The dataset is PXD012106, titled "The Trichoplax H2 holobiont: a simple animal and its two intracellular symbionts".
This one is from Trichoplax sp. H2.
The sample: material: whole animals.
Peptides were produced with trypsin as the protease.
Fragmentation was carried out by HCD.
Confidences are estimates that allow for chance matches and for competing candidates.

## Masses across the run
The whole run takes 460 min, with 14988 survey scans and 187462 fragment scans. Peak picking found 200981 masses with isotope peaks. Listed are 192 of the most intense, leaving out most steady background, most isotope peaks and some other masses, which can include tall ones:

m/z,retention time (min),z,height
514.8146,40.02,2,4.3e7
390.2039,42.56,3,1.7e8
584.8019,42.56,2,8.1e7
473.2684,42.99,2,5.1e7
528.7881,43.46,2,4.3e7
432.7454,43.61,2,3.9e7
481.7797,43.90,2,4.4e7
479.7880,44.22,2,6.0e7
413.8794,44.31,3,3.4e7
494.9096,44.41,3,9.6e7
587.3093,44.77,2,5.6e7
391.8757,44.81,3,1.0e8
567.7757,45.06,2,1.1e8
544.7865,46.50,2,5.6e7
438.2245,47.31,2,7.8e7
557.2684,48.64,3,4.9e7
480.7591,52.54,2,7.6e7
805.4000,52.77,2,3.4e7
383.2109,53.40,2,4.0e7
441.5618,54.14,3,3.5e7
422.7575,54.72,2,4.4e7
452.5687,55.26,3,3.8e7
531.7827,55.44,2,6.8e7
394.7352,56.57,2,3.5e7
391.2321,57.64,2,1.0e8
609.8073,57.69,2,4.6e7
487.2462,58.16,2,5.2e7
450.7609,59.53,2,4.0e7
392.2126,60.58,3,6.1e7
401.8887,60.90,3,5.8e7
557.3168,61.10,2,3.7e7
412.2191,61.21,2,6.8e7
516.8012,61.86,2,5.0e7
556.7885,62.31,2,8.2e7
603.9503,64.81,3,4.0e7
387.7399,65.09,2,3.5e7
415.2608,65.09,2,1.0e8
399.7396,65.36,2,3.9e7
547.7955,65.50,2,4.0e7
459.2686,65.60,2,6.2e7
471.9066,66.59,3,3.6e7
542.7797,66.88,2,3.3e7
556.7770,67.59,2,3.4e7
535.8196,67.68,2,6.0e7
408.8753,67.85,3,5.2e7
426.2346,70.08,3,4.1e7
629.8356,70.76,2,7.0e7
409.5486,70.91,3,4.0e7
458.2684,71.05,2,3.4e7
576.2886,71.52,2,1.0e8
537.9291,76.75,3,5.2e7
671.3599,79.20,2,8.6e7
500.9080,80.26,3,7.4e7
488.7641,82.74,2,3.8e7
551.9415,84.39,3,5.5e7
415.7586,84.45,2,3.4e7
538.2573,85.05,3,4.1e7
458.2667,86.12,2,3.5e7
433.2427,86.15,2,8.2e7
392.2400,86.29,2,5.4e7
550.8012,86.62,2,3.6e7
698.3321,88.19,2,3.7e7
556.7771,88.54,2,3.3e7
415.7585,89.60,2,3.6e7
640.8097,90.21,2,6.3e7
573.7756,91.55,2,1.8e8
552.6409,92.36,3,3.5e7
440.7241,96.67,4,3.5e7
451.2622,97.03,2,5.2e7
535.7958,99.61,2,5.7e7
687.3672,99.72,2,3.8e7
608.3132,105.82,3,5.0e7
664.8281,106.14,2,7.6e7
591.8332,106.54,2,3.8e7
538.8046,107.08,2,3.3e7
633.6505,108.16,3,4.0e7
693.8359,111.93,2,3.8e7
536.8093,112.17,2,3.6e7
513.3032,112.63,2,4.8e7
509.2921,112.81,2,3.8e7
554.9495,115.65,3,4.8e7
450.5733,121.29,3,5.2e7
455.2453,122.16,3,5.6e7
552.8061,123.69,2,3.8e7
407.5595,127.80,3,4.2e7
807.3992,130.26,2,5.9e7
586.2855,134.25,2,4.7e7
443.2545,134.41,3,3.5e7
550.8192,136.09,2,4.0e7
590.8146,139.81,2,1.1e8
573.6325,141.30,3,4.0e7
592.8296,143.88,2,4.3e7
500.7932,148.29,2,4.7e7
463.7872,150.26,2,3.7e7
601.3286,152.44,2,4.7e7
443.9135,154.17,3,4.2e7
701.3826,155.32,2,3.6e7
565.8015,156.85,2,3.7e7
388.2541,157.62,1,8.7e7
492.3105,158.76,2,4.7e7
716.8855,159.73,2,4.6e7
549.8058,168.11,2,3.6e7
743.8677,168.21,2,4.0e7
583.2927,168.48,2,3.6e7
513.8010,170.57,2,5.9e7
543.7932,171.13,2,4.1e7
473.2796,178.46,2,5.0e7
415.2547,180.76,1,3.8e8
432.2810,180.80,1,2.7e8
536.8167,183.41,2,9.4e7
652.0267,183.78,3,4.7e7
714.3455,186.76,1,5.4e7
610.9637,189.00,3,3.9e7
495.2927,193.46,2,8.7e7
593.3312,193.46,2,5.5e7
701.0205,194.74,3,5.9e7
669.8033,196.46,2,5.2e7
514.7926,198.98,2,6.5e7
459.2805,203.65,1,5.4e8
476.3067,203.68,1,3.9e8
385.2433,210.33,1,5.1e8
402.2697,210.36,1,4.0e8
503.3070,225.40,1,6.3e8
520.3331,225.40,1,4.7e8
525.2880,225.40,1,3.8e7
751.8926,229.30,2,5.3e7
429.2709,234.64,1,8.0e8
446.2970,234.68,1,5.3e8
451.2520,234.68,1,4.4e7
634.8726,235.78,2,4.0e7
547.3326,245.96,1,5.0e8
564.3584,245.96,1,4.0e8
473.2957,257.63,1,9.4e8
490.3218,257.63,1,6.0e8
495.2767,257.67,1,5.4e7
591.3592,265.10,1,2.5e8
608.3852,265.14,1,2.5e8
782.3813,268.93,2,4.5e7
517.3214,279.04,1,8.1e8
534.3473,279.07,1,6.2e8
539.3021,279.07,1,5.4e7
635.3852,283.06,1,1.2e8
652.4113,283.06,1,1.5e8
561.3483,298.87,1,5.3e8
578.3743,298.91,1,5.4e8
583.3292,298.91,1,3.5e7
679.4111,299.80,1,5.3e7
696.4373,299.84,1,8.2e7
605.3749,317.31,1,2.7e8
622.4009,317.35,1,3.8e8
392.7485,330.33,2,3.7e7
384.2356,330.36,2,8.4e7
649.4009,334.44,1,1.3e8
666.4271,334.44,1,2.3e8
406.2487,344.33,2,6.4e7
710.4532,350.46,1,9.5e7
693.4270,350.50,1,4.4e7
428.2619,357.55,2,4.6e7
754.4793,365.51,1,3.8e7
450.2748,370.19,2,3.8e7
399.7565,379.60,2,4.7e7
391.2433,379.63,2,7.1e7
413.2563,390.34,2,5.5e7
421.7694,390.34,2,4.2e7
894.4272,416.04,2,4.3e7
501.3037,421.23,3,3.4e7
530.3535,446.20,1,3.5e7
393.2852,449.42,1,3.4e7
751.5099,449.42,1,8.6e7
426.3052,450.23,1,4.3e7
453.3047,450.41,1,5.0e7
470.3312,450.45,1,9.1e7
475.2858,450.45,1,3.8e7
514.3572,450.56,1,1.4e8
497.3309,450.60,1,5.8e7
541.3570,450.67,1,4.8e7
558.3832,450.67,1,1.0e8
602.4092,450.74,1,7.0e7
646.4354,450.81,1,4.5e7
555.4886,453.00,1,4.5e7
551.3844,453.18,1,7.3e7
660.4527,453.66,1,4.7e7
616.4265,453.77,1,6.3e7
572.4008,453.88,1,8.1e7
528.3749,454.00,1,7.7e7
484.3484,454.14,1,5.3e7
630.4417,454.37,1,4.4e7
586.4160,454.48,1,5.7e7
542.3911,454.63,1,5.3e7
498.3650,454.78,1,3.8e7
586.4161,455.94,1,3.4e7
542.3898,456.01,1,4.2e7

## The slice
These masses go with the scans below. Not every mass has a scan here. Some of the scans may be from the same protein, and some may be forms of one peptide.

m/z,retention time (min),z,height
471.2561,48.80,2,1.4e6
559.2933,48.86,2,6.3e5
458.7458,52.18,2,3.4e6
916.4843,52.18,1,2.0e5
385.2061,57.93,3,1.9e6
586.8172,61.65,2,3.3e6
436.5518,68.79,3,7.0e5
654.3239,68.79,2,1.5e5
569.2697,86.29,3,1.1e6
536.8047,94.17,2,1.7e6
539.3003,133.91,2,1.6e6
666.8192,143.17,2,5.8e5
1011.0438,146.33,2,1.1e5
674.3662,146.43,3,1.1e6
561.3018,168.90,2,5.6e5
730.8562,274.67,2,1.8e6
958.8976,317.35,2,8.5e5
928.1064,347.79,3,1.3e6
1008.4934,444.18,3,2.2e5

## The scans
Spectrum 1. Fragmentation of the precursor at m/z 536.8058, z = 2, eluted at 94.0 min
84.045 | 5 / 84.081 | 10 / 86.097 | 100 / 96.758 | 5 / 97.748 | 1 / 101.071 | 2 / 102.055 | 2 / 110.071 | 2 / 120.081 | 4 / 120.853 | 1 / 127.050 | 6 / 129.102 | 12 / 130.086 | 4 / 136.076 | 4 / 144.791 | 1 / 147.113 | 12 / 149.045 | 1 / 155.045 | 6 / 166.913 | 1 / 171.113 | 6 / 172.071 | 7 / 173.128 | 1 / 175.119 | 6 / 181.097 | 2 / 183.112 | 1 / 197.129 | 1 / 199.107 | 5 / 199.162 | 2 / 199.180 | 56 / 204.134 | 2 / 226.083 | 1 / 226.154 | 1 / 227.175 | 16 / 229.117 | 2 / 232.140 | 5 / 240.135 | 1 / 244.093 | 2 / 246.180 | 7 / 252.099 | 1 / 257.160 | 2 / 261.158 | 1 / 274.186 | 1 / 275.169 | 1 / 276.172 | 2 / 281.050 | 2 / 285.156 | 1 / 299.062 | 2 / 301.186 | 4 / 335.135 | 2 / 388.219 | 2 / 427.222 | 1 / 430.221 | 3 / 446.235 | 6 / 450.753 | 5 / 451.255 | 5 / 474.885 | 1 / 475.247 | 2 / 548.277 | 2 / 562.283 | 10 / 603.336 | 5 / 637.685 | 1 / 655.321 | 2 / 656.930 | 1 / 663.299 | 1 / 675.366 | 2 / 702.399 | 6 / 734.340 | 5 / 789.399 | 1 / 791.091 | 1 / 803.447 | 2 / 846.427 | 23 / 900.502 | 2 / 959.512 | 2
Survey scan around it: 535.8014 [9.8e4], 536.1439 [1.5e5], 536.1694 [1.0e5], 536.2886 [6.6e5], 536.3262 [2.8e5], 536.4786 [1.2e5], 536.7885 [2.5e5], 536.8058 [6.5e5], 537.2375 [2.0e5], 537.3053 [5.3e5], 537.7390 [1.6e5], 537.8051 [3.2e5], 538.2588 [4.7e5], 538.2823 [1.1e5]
Fragment ions:
y1	147.113
y3	301.186
y4	388.219
y5	475.247
y6	562.283
y7	675.366
y9	846.427
y10	959.512
b2	227.175
y1-H2O	129.102
y1-NH3	130.086
y2-H2O	226.154
a2	199.180
internal IG	171.113
internal IGN	285.156
immonium K-NH3	84.081
immonium L/I	86.097
Putative IDs:
1. LIGNLSSSGPK [99%]
Looks chimeric with: GNPTVEVEVK (2+), giving b2 172.071, y2 246.180, y5 603.336, y6 702.399, y7 803.447, y8 900.502

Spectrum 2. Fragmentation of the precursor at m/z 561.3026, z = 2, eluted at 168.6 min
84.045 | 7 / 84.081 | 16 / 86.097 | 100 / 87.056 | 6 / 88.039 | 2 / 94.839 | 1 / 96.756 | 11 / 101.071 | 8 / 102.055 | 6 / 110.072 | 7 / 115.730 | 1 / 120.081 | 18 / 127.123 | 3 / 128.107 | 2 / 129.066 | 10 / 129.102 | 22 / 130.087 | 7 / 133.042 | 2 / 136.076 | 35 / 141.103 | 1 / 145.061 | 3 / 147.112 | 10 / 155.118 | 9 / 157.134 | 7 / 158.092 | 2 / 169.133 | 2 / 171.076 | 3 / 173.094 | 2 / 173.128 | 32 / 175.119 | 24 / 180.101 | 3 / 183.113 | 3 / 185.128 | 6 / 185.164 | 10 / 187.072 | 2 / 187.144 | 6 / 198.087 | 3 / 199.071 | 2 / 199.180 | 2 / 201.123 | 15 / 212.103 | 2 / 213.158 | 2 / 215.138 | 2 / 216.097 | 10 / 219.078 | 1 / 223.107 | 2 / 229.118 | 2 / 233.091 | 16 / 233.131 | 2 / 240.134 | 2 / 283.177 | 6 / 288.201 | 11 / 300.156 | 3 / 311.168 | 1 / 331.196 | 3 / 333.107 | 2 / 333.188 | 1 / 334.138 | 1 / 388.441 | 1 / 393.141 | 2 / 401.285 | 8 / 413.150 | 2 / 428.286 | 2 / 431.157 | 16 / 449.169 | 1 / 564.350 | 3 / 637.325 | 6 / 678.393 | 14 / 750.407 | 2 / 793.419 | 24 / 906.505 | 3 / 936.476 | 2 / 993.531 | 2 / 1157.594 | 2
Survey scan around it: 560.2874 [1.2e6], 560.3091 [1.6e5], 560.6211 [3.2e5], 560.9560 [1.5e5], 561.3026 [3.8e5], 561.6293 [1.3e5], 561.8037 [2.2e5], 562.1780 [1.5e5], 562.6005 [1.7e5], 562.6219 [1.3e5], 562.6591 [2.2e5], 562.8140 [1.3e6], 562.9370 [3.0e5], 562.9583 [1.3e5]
Fragment ions:
y1	175.119
y2	288.201
y3	401.285
y4	564.350
y5	678.393
y6	793.419
y7	906.505
y8	993.531
b2	129.066
b3	216.097
y1-NH3	158.092
b3-H2O	198.087
b4-H2O	311.168
a2	101.071
internal GS	145.061
internal SL-CO	173.128
internal SL-H2O	183.113
internal SL	201.123
internal LD	229.118
internal DNY	393.141
immonium L/I	86.097
immonium N	87.056
immonium D	88.039
immonium Y	136.076
Putative IDs:
1. AGSLDNYILR [99%]

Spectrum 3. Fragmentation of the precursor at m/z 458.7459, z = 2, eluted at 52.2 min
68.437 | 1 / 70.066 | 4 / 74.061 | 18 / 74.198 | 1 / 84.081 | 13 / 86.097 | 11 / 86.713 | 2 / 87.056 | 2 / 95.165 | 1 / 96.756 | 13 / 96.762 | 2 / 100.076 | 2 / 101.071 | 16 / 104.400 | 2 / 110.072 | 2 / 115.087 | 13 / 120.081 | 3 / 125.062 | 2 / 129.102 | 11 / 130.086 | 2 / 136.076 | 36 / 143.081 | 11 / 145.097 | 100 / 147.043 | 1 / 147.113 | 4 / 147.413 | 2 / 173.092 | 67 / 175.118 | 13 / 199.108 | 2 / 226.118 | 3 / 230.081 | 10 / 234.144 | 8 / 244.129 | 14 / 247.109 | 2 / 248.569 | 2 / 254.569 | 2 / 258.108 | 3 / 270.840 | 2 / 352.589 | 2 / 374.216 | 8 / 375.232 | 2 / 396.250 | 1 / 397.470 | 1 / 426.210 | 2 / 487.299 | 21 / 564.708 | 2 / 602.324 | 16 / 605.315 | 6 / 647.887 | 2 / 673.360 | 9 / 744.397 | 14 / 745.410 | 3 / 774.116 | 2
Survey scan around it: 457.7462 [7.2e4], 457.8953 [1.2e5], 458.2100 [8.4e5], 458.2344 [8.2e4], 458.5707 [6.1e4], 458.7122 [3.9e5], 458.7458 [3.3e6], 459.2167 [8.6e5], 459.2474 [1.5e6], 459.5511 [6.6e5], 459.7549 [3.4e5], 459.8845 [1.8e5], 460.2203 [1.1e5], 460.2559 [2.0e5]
Fragment ions:
y1	175.118
y3	374.216
y4	487.299
y5	602.324
y6	673.360
y7	744.397
b2	173.092
b3	244.129
b3-H2O	226.118
a1	74.061
a2	145.097
internal AA-CO	115.087
internal AA	143.081
internal AAD	258.108
immonium L/I	86.097
immonium Q	101.071
Putative IDs:
1. TAAADLAQR [99%]

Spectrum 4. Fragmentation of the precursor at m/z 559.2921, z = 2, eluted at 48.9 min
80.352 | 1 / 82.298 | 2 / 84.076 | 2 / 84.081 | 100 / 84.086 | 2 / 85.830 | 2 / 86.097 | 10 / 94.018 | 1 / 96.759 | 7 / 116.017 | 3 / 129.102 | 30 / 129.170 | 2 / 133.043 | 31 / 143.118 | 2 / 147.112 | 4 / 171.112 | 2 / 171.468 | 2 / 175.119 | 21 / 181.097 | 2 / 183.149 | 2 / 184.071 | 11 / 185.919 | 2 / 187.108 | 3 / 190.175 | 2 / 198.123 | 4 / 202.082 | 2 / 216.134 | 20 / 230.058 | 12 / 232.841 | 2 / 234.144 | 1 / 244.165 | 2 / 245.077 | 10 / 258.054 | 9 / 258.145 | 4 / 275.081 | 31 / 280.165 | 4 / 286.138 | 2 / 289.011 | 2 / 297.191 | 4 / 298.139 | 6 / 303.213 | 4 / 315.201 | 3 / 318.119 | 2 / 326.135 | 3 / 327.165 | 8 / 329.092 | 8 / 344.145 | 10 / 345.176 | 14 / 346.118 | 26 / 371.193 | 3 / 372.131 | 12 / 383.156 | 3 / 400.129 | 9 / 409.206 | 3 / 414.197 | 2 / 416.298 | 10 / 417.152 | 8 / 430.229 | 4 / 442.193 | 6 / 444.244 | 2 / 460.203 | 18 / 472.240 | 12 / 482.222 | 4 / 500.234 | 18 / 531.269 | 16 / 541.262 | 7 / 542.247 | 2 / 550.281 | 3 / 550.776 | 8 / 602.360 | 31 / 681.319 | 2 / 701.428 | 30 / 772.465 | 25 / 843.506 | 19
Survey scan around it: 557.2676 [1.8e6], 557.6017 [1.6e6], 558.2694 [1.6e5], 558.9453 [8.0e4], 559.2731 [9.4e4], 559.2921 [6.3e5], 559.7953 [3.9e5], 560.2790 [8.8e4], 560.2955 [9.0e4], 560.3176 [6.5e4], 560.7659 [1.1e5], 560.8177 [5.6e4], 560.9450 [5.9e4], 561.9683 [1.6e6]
Fragment ions:
y1	175.119
y2	303.213
y3	416.298
y5	602.360
y6	701.428
y7	772.465
y8	843.506
b2	275.081
b3	346.118
b4	417.152
b9²⁺	472.240
b2-NH3	258.054
b3-NH3	329.092
b4-NH3	400.129
a1	133.043
a3	318.119
prec-H2O²⁺	550.281
prec-NH3²⁺	550.776
internal AV-CO	143.118
internal AV	171.112
internal VAD	286.138
immonium K-NH3	84.081
immonium L/I	86.097
Putative IDs:
1. C[Carbamidomethyl]NAAVADIKR [99%]

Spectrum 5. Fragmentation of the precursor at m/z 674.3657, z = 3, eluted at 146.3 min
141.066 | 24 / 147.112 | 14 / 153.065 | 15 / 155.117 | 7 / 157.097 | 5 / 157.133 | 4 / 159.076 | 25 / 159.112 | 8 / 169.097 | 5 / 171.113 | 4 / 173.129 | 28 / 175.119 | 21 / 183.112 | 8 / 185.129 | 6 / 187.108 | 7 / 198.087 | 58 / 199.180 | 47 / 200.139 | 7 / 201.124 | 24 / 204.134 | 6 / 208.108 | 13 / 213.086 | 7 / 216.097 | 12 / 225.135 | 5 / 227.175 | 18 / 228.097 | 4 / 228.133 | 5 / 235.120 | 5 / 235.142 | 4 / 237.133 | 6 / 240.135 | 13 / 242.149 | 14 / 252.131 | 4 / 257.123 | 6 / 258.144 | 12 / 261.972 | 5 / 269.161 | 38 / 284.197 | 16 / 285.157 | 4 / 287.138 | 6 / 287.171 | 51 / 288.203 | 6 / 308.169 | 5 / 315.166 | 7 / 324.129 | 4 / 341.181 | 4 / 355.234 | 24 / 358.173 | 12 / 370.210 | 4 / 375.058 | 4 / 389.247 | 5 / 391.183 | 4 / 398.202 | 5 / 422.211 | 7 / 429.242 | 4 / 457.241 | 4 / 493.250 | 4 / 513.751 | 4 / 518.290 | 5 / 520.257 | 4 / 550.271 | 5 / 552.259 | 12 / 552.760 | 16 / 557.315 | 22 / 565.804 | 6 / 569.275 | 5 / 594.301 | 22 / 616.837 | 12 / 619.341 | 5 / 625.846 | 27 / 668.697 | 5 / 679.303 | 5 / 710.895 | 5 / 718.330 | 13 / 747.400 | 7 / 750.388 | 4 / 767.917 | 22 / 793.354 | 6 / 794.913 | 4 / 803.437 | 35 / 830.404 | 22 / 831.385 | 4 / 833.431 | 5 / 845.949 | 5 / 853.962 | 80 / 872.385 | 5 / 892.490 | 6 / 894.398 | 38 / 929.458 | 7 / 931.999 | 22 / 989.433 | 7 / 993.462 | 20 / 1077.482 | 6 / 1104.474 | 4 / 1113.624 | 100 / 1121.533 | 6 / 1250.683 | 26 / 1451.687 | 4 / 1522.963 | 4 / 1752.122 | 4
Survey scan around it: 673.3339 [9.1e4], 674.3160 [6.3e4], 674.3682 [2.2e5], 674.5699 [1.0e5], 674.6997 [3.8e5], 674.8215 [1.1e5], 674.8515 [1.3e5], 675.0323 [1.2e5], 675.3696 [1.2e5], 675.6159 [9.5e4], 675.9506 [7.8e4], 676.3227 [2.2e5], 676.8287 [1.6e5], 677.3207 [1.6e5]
Fragment ions:
y1	175.119
y2	288.203
y3	389.247
y4	518.290
y5	619.341
y6	747.400
y10	1113.624
y10²⁺	557.315
y11	1250.683
y11²⁺	625.846
y13²⁺	710.895
y14²⁺	767.917
y15²⁺	803.437
y16²⁺	853.962
y18²⁺	931.999
b2	159.076
b3	216.097
b4	315.166
y11-H2O²⁺	616.837
y15-NH3²⁺	794.913
b2-H2O	141.066
b3-H2O	198.087
b5-H2O	398.202
a4	287.171
internal GV	157.097
internal AV	171.113
internal VT-CO	173.129
internal VT-H2O	183.112
internal VQ-CO	200.139
internal VT	201.124
internal VQ	228.133
internal HP	235.120
internal VH	237.133
internal TGV-H2O	240.135
internal ANA	257.123
internal TGV	258.144
internal NAV	285.157
internal AVH	308.169
internal TANA	358.173
internal NAVH	422.211
Putative IDs:
1. GTGVTANAVHPGLVQTETLR [99%]
Looks chimeric with: LLQVTNEDM[Oxidation]IR (2+), giving b2 227.175, b3 355.234, y5 679.303, y6 793.354, y7 894.398, y8 993.462

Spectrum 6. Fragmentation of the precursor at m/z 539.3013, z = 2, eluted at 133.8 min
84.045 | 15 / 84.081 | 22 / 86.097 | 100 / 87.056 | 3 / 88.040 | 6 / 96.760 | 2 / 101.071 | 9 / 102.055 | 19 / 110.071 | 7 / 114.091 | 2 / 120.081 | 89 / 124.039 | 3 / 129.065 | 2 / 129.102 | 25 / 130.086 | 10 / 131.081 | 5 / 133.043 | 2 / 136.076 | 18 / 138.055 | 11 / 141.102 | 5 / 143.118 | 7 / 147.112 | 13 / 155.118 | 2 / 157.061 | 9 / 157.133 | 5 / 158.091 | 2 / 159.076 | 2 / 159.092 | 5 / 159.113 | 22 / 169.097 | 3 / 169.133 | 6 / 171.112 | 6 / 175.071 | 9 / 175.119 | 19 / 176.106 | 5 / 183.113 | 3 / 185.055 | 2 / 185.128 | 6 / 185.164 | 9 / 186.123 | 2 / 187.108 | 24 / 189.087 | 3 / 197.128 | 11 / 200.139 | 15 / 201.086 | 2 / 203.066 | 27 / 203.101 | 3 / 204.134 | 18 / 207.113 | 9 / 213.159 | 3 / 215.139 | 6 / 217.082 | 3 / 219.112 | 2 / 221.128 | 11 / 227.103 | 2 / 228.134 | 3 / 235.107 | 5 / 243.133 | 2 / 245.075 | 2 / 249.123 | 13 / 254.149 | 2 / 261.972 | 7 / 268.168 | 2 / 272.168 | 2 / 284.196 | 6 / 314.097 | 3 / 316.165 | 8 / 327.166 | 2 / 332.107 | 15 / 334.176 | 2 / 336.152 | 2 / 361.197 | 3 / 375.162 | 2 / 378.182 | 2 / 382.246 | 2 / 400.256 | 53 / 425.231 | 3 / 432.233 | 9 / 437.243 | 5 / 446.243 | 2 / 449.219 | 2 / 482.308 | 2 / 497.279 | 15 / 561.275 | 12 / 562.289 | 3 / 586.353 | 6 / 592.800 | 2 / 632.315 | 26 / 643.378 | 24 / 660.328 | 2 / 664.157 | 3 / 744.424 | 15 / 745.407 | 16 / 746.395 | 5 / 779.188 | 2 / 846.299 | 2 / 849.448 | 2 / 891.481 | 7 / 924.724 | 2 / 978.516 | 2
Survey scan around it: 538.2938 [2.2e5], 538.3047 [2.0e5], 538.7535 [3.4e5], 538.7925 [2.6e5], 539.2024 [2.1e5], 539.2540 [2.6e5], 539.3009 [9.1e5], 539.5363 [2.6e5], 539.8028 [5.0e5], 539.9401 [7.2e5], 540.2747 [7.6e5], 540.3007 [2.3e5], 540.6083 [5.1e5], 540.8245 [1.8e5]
Fragment ions:
y1	147.112
y2	204.134
y4	400.256
y6	586.353
y7	643.378
y8	744.424
y9	891.481
y9²⁺	446.243
y10	978.516
b2	187.108
b3	334.176
y1-H2O	129.102
y1-NH3	130.086
y2-H2O	186.123
y4-H2O	382.246
y9-H2O²⁺	437.243
b2-H2O	169.097
b3-H2O	316.165
b6-H2O	561.275
b7-H2O	660.328
a2	159.113
internal PVG	254.149
internal SFT	336.152
immonium K-NH3	84.081
immonium F	120.081
Putative IDs:
1. VSFTGSVPVGK [99%]

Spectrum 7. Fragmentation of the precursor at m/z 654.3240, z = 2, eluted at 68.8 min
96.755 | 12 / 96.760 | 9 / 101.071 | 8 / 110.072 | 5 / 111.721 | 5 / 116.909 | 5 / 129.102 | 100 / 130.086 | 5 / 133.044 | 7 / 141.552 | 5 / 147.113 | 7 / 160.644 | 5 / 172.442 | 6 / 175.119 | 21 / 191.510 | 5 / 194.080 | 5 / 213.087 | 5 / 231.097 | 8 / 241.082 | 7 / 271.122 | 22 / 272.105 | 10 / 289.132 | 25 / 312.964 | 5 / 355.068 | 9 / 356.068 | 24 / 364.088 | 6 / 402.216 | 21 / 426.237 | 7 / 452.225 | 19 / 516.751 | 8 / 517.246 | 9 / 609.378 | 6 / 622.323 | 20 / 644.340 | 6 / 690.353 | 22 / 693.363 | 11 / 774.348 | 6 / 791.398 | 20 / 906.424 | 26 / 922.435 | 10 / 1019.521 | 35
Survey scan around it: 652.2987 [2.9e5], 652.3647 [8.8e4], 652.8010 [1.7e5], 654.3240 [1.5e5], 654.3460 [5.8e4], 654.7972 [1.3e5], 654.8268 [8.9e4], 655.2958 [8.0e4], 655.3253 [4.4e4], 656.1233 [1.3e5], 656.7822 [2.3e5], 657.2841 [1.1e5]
Fragment ions:
y1	175.119
y6	690.353
y7	791.398
y8	906.424
y9	1019.521
b2	289.132
b3	402.216
b4	517.246
b2-H2O	271.122
b2-NH3	272.105
a1	133.044
Putative IDs:
1. C[Carbamidomethyl]KIDTPSPYAR [99%]

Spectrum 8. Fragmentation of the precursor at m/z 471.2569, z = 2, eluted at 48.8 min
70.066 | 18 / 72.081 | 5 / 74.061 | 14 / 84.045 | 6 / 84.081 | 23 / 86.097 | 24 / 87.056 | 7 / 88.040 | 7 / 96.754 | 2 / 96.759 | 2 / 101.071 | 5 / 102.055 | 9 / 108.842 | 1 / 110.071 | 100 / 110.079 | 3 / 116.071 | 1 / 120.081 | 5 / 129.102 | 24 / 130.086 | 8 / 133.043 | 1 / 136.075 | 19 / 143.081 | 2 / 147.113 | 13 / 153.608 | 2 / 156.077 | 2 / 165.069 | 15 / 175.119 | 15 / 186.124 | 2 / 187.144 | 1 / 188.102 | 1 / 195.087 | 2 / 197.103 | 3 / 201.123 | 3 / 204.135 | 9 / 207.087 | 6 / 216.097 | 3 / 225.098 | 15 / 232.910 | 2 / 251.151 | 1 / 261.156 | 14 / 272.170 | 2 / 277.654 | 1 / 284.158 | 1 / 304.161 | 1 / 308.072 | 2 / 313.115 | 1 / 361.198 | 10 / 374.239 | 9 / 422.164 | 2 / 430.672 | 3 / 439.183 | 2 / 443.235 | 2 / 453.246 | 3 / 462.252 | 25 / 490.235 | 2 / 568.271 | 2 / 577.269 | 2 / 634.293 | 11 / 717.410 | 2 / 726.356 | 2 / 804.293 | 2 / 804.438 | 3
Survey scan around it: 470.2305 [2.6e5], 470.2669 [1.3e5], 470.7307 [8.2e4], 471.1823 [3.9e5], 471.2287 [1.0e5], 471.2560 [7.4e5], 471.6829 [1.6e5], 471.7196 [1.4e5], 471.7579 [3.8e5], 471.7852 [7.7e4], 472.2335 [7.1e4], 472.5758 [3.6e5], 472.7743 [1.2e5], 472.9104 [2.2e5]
Fragment ions:
y1	147.113
y2	204.135
y3	261.156
y4	374.239
y7	717.410
y8	804.438
b2	225.098
b5	568.271
y1-H2O	129.102
y1-NH3	130.086
y2-H2O	186.124
b2-H2O	207.087
a2	197.103
prec-H2O²⁺	462.252
immonium T	74.061
immonium E-H2O	84.045
immonium K-NH3	84.081
immonium L/I	86.097
immonium E	102.055
immonium H	110.071
Putative IDs:
1. HSTIELGGK [99%]

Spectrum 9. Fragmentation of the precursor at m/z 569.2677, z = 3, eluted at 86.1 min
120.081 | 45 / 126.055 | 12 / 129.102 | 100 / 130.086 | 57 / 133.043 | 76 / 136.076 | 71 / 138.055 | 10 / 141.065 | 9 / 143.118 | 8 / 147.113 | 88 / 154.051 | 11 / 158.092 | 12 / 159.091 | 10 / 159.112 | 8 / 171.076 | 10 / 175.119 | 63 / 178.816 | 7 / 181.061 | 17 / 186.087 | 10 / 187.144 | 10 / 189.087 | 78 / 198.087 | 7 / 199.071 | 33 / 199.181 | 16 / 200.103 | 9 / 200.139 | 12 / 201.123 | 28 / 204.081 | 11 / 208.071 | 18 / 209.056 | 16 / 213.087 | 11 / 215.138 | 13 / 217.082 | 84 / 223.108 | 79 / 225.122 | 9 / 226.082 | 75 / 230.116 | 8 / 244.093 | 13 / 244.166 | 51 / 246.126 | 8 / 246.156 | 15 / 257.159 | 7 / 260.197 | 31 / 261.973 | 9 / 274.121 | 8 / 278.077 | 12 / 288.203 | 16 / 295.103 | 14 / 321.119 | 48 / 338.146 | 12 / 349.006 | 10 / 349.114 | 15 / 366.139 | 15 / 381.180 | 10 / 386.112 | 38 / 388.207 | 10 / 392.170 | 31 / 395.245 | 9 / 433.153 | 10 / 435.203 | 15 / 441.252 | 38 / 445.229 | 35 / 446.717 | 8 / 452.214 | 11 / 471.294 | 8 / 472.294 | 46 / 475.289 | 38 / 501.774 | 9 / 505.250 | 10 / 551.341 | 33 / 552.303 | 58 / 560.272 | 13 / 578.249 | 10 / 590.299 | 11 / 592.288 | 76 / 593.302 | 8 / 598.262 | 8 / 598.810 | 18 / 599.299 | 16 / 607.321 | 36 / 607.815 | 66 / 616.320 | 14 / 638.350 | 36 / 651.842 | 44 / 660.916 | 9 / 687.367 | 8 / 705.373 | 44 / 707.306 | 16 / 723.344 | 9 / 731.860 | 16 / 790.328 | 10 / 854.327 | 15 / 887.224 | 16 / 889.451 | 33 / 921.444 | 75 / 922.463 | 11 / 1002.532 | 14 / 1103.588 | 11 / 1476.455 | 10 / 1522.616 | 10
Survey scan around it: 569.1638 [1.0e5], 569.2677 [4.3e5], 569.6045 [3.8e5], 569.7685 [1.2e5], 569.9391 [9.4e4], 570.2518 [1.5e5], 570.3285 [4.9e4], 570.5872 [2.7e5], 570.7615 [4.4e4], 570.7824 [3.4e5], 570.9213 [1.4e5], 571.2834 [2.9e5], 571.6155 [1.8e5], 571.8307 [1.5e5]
Fragment ions:
y1	147.113
y2	260.197
y4	475.289
y5	638.350
y6²⁺	388.207
y7	889.451
y7²⁺	445.229
y8	1002.532
y8²⁺	501.774
y9	1103.588
y9²⁺	552.303
y10²⁺	616.320
y11²⁺	651.842
y12²⁺	731.860
b2	244.093
y1-H2O	129.102
y1-NH3	130.086
y10-H2O²⁺	607.321
y10-NH3²⁺	607.815
y12-NH3²⁺	723.344
b2-H2O	226.082
b3-H2O	386.112
immonium C(cam)	133.043
immonium Y	136.076
Putative IDs:
1. ENC[Carbamidomethyl]AQTLNHYSQLK [99%]

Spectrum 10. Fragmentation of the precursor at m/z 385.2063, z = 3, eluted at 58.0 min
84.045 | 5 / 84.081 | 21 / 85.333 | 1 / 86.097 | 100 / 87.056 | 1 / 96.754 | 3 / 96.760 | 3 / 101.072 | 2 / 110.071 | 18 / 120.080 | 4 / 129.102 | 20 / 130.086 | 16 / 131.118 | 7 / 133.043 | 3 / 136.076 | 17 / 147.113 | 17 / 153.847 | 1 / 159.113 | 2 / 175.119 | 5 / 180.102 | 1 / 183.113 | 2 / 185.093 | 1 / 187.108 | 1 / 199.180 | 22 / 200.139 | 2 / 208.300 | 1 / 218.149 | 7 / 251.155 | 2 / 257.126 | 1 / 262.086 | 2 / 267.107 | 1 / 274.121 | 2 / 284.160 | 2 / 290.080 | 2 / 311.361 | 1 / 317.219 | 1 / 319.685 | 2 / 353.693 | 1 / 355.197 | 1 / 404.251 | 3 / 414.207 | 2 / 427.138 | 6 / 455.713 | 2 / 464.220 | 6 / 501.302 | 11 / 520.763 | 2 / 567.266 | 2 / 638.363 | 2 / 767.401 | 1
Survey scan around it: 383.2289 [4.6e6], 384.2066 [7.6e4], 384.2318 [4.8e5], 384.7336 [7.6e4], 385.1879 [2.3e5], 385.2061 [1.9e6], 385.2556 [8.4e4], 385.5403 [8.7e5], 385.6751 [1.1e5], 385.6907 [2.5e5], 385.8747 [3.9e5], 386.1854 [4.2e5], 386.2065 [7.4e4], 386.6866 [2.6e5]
Fragment ions:
y1	147.113
y2	218.149
y3	317.219
y3²⁺	159.113
y4	404.251
y5	501.302
y5²⁺	251.155
y6	638.363
y6²⁺	319.685
y7	767.401
y8²⁺	464.220
y9²⁺	520.763
y1-H2O	129.102
y1-NH3	130.086
y2-H2O	200.139
y8-NH3²⁺	455.713
a2	199.180
internal PS	185.093
internal SV	187.108
internal C[Carbamidomethyl]E-CO	262.086
internal EH	267.107
internal LC[Carbamidomethyl]	274.121
internal PSV	284.160
internal C[Carbamidomethyl]E	290.080
internal PSVA	355.197
internal C[Carbamidomethyl]EH	427.138
immonium E-H2O	84.045
immonium K-NH3	84.081
immonium L/I	86.097
immonium H	110.071
immonium C(cam)	133.043
Putative IDs:
1. LLC[Carbamidomethyl]EHPSVAK [99%]

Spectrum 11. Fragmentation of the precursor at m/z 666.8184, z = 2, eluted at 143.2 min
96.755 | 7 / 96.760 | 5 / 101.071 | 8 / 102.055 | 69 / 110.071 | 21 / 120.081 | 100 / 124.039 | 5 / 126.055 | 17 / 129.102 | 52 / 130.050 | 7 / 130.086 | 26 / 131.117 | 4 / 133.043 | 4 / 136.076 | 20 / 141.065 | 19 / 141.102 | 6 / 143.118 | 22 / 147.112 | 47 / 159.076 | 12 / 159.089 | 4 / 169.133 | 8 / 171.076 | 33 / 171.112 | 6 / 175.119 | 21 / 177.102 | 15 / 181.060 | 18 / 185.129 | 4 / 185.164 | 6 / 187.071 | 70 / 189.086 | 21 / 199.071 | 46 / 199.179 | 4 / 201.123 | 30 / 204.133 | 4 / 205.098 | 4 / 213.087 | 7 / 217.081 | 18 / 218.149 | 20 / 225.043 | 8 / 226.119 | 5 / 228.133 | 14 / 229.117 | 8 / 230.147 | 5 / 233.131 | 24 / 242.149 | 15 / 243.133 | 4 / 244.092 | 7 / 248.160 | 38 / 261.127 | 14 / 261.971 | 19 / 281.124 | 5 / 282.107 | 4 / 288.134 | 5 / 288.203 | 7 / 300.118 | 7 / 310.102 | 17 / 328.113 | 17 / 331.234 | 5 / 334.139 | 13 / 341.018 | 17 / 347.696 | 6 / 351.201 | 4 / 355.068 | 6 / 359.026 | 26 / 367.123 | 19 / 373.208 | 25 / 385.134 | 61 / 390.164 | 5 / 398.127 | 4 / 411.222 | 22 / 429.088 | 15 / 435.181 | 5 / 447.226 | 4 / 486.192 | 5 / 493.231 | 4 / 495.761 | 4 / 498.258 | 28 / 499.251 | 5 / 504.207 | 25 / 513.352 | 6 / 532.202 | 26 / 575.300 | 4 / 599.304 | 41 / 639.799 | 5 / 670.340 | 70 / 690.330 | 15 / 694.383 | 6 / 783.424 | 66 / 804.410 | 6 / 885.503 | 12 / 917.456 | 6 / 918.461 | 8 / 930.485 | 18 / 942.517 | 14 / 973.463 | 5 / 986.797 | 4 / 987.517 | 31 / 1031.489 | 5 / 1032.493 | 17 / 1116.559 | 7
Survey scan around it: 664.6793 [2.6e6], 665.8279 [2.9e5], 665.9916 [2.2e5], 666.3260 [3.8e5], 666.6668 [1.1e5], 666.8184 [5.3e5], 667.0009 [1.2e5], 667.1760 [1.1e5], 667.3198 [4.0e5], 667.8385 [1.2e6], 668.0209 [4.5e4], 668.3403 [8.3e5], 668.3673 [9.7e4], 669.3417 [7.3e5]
Fragment ions:
y1	147.112
y2	248.160
y3	411.222
y4	498.258
y5	599.304
y6	670.340
y7	783.424
y8	930.485
y9	987.517
y10	1116.559
b2	217.081
y1-H2O	129.102
y1-NH3	130.086
y2-H2O	230.147
b2-H2O	199.071
b3-H2O	328.113
b4-H2O	385.134
b5-H2O	532.202
a1	102.055
a2	189.086
internal GF-CO	177.102
internal LA	185.129
internal GF	205.098
internal EGF	334.139
internal LATS	373.208
internal EGFL	447.226
immonium F	120.081
immonium Y	136.076
Putative IDs:
1. ESEGFLATSYTK [99%]
Looks chimeric with: ADINNIDDEIAK (2+), giving b2 187.071, y2 218.149, y3 331.234, y5 575.300, y6 690.330, y8 917.456

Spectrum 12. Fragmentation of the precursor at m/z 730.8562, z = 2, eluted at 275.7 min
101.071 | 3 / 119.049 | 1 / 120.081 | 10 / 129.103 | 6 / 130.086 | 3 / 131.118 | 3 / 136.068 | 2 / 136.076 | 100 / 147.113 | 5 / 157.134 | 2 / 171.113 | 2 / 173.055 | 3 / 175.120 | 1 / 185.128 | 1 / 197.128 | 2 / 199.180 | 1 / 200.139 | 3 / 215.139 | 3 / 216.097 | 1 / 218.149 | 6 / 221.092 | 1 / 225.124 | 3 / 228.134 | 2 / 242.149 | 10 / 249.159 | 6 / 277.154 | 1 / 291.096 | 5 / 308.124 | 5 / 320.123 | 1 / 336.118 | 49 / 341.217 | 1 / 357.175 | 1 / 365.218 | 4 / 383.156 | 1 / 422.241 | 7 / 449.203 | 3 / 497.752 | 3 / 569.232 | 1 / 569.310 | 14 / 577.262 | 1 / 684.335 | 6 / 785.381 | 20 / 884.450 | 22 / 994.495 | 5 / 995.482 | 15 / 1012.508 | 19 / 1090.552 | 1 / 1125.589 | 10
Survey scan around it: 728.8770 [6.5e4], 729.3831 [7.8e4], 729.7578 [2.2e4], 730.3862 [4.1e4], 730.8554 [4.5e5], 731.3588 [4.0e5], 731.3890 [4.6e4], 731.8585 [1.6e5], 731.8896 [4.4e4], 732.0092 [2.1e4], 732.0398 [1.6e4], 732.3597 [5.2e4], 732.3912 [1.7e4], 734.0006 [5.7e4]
Fragment ions: -
Putative IDs: none found

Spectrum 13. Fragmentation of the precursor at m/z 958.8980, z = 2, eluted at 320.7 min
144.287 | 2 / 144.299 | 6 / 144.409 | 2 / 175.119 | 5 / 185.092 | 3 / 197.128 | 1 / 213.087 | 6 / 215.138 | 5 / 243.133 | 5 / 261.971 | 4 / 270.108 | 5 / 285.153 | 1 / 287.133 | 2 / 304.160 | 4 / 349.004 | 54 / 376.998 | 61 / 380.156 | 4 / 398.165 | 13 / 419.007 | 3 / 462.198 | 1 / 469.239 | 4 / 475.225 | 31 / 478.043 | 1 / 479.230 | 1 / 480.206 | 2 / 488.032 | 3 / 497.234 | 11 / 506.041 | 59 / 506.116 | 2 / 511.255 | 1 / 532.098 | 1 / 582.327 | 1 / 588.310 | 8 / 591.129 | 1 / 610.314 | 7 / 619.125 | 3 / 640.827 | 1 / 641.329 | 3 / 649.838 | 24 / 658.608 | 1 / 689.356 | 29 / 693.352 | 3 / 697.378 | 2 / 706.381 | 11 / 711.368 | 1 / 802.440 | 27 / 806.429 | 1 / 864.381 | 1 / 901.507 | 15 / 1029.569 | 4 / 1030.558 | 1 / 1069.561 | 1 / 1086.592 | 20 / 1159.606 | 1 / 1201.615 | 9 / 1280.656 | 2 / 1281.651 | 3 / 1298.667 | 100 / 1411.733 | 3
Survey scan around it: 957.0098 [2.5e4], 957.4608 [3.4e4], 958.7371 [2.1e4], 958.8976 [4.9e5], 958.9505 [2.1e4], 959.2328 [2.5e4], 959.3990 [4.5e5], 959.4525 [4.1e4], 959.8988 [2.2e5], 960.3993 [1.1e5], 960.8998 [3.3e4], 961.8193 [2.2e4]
Fragment ions: -
Putative IDs: no reliable match

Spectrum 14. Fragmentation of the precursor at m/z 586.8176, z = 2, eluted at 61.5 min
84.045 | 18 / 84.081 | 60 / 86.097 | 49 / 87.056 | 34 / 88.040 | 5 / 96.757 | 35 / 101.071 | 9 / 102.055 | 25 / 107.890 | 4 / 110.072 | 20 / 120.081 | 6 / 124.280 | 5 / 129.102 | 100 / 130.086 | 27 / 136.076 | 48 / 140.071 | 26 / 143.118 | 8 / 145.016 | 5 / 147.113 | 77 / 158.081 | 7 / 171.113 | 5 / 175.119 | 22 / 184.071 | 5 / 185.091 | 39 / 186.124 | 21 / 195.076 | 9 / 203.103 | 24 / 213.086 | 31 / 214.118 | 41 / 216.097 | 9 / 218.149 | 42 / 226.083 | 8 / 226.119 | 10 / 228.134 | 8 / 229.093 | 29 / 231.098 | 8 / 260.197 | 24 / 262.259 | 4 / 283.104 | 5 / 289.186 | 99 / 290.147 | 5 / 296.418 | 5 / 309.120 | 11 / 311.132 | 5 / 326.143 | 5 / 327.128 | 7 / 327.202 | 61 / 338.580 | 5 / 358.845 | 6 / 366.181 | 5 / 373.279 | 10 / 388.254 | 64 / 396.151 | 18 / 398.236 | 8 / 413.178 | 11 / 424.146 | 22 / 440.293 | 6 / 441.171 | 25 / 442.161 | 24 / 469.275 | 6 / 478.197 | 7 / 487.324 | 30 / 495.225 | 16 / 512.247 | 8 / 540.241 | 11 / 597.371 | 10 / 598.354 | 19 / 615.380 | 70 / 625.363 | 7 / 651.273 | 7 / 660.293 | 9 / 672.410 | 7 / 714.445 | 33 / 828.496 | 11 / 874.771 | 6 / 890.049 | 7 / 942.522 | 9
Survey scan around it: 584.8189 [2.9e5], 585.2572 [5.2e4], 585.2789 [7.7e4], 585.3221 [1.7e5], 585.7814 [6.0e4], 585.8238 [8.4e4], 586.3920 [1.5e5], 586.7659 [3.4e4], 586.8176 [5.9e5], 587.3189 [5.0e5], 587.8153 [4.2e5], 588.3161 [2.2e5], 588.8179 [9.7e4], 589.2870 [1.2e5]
Fragment ions:
y1	147.113
y2	218.149
y3	289.186
y4	388.254
y5	487.324
y6	615.380
y7	714.445
y8	828.496
y9	942.522
b2	231.098
y1-H2O	129.102
y1-NH3	130.086
y6-NH3	598.354
b2-H2O	213.086
b3-H2O	327.128
b4-H2O	441.171
b4-NH3	442.161
b5-H2O	540.241
a1	102.055
a2	203.103
internal VA-CO	143.118
internal VA	171.113
internal NV-CO	186.124
internal NV	214.118
internal TN	216.097
internal VQ	228.134
internal NN	229.093
internal VQV	327.202
internal QVVA	398.236
immonium E-H2O	84.045
immonium K-NH3	84.081
immonium N	87.056
immonium Q	101.071
Putative IDs:
1. ETNNVQVVAAK [99%]

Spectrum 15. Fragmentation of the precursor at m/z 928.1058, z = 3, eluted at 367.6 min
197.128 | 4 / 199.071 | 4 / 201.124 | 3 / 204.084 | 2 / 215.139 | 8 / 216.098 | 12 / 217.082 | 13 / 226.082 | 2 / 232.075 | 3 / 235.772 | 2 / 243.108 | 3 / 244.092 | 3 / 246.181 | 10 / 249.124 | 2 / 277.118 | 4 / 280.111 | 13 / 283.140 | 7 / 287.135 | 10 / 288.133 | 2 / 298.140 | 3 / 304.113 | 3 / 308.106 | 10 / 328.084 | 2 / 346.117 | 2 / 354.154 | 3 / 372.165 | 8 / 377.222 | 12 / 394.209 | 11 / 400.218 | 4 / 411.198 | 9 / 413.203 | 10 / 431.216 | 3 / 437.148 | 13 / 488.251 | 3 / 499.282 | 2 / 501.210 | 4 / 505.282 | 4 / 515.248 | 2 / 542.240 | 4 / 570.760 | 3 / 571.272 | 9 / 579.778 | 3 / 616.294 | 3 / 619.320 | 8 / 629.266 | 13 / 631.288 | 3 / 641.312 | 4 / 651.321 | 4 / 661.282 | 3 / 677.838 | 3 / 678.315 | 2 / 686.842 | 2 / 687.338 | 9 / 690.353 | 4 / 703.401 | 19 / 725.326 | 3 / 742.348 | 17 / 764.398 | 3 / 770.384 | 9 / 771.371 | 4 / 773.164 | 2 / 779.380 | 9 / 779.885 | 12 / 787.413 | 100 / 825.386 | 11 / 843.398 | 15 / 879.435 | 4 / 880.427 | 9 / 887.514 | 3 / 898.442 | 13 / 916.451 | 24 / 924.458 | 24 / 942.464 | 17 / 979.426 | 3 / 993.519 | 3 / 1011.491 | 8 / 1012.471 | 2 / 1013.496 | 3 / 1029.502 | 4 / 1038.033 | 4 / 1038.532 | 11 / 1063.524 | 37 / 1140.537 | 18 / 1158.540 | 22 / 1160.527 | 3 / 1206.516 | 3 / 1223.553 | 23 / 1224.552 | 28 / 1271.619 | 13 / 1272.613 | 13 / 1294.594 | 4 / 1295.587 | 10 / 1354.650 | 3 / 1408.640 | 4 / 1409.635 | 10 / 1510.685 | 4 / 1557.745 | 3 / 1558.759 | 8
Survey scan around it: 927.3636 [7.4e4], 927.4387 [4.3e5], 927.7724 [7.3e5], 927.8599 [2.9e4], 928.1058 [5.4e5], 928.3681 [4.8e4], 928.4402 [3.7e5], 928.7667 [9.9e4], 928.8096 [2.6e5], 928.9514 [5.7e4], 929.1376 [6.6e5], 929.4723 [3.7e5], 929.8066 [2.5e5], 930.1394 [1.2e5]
Fragment ions: -
Putative IDs: unassigned

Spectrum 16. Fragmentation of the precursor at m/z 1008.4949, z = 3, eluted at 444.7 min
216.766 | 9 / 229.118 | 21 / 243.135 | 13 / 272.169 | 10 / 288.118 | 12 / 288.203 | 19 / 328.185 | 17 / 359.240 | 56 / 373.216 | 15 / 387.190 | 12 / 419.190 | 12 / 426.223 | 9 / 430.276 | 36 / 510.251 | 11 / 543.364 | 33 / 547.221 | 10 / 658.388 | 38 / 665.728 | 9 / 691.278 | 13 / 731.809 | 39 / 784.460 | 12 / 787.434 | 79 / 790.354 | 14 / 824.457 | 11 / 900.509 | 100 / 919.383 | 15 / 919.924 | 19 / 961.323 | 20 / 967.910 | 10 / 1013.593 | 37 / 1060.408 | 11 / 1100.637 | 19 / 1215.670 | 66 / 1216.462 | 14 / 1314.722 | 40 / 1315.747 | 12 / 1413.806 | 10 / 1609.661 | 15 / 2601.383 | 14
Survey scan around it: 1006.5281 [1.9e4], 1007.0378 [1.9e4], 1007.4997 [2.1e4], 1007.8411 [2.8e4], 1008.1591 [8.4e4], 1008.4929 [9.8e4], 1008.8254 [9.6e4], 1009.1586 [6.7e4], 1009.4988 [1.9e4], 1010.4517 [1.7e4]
Fragment ions: -
Putative IDs: none found

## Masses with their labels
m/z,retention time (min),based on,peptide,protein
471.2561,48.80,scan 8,HSTIELGGK,Aldehyde dehydrogenase domain-containing protein (B3RP30)
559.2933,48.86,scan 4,C[Carbamidomethyl]NAAVADIKR,Retinol dehydrogenase 13 (B3RZ14)
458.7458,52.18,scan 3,TAAADLAQR,Retinol dehydrogenase 13 (B3RZ14)
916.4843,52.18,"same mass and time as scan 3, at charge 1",TAAADLAQR,Retinol dehydrogenase 13 (B3RZ14)
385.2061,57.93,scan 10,LLC[Carbamidomethyl]EHPSVAK,Aldehyde dehydrogenase domain-containing protein (B3RP30)
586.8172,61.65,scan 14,ETNNVQVVAAK,Retinol dehydrogenase 13 (B3RZ14)
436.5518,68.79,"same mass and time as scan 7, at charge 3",C[Carbamidomethyl]KIDTPSPYAR,Retinol dehydrogenase 13 (B3RZ14)
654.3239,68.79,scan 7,C[Carbamidomethyl]KIDTPSPYAR,Retinol dehydrogenase 13 (B3RZ14)
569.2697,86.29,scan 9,ENC[Carbamidomethyl]AQTLNHYSQLK,Aldehyde dehydrogenase domain-containing protein (B3RP30)
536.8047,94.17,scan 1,LIGNLSSSGPK,Aldehyde dehydrogenase domain-containing protein (B3RP30)
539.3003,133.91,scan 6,VSFTGSVPVGK,Aldehyde dehydrogenase domain-containing protein (B3RP30)
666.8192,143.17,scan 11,ESEGFLATSYTK,Retinol dehydrogenase 13 (B3RZ14)
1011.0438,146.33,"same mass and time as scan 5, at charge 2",GTGVTANAVHPGLVQTETLR,Retinol dehydrogenase 13 (B3RZ14)
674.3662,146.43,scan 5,GTGVTANAVHPGLVQTETLR,Retinol dehydrogenase 13 (B3RZ14)
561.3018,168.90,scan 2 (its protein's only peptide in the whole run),AGSLDNYILR,Large ribosomal subunit protein bL28m (B3SAW5) (rests on one peptide)
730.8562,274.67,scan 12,not assigned,-
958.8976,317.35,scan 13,not assigned,-
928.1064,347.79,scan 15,not assigned,-
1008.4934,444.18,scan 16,not assigned,-

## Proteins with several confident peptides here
- Scans 1, 6, 8, 9 and 10: 5 peptides of Aldehyde dehydrogenase domain-containing protein (TRIADDRAFT_21102, B3RP30, Trichoplax adhaerens). These scans cover residues 70-80, 249-269, 281-289 and 499-512 of its 525 residues.
- Scans 3, 4, 5, 7, 11 and 14: 6 peptides of Retinol dehydrogenase 13 (TRIADDRAFT_26230, B3RZ14, Trichoplax adhaerens). These scans cover residues 52-60, 74-94, 220-239, 243-254 and 294-304 of its 322 residues.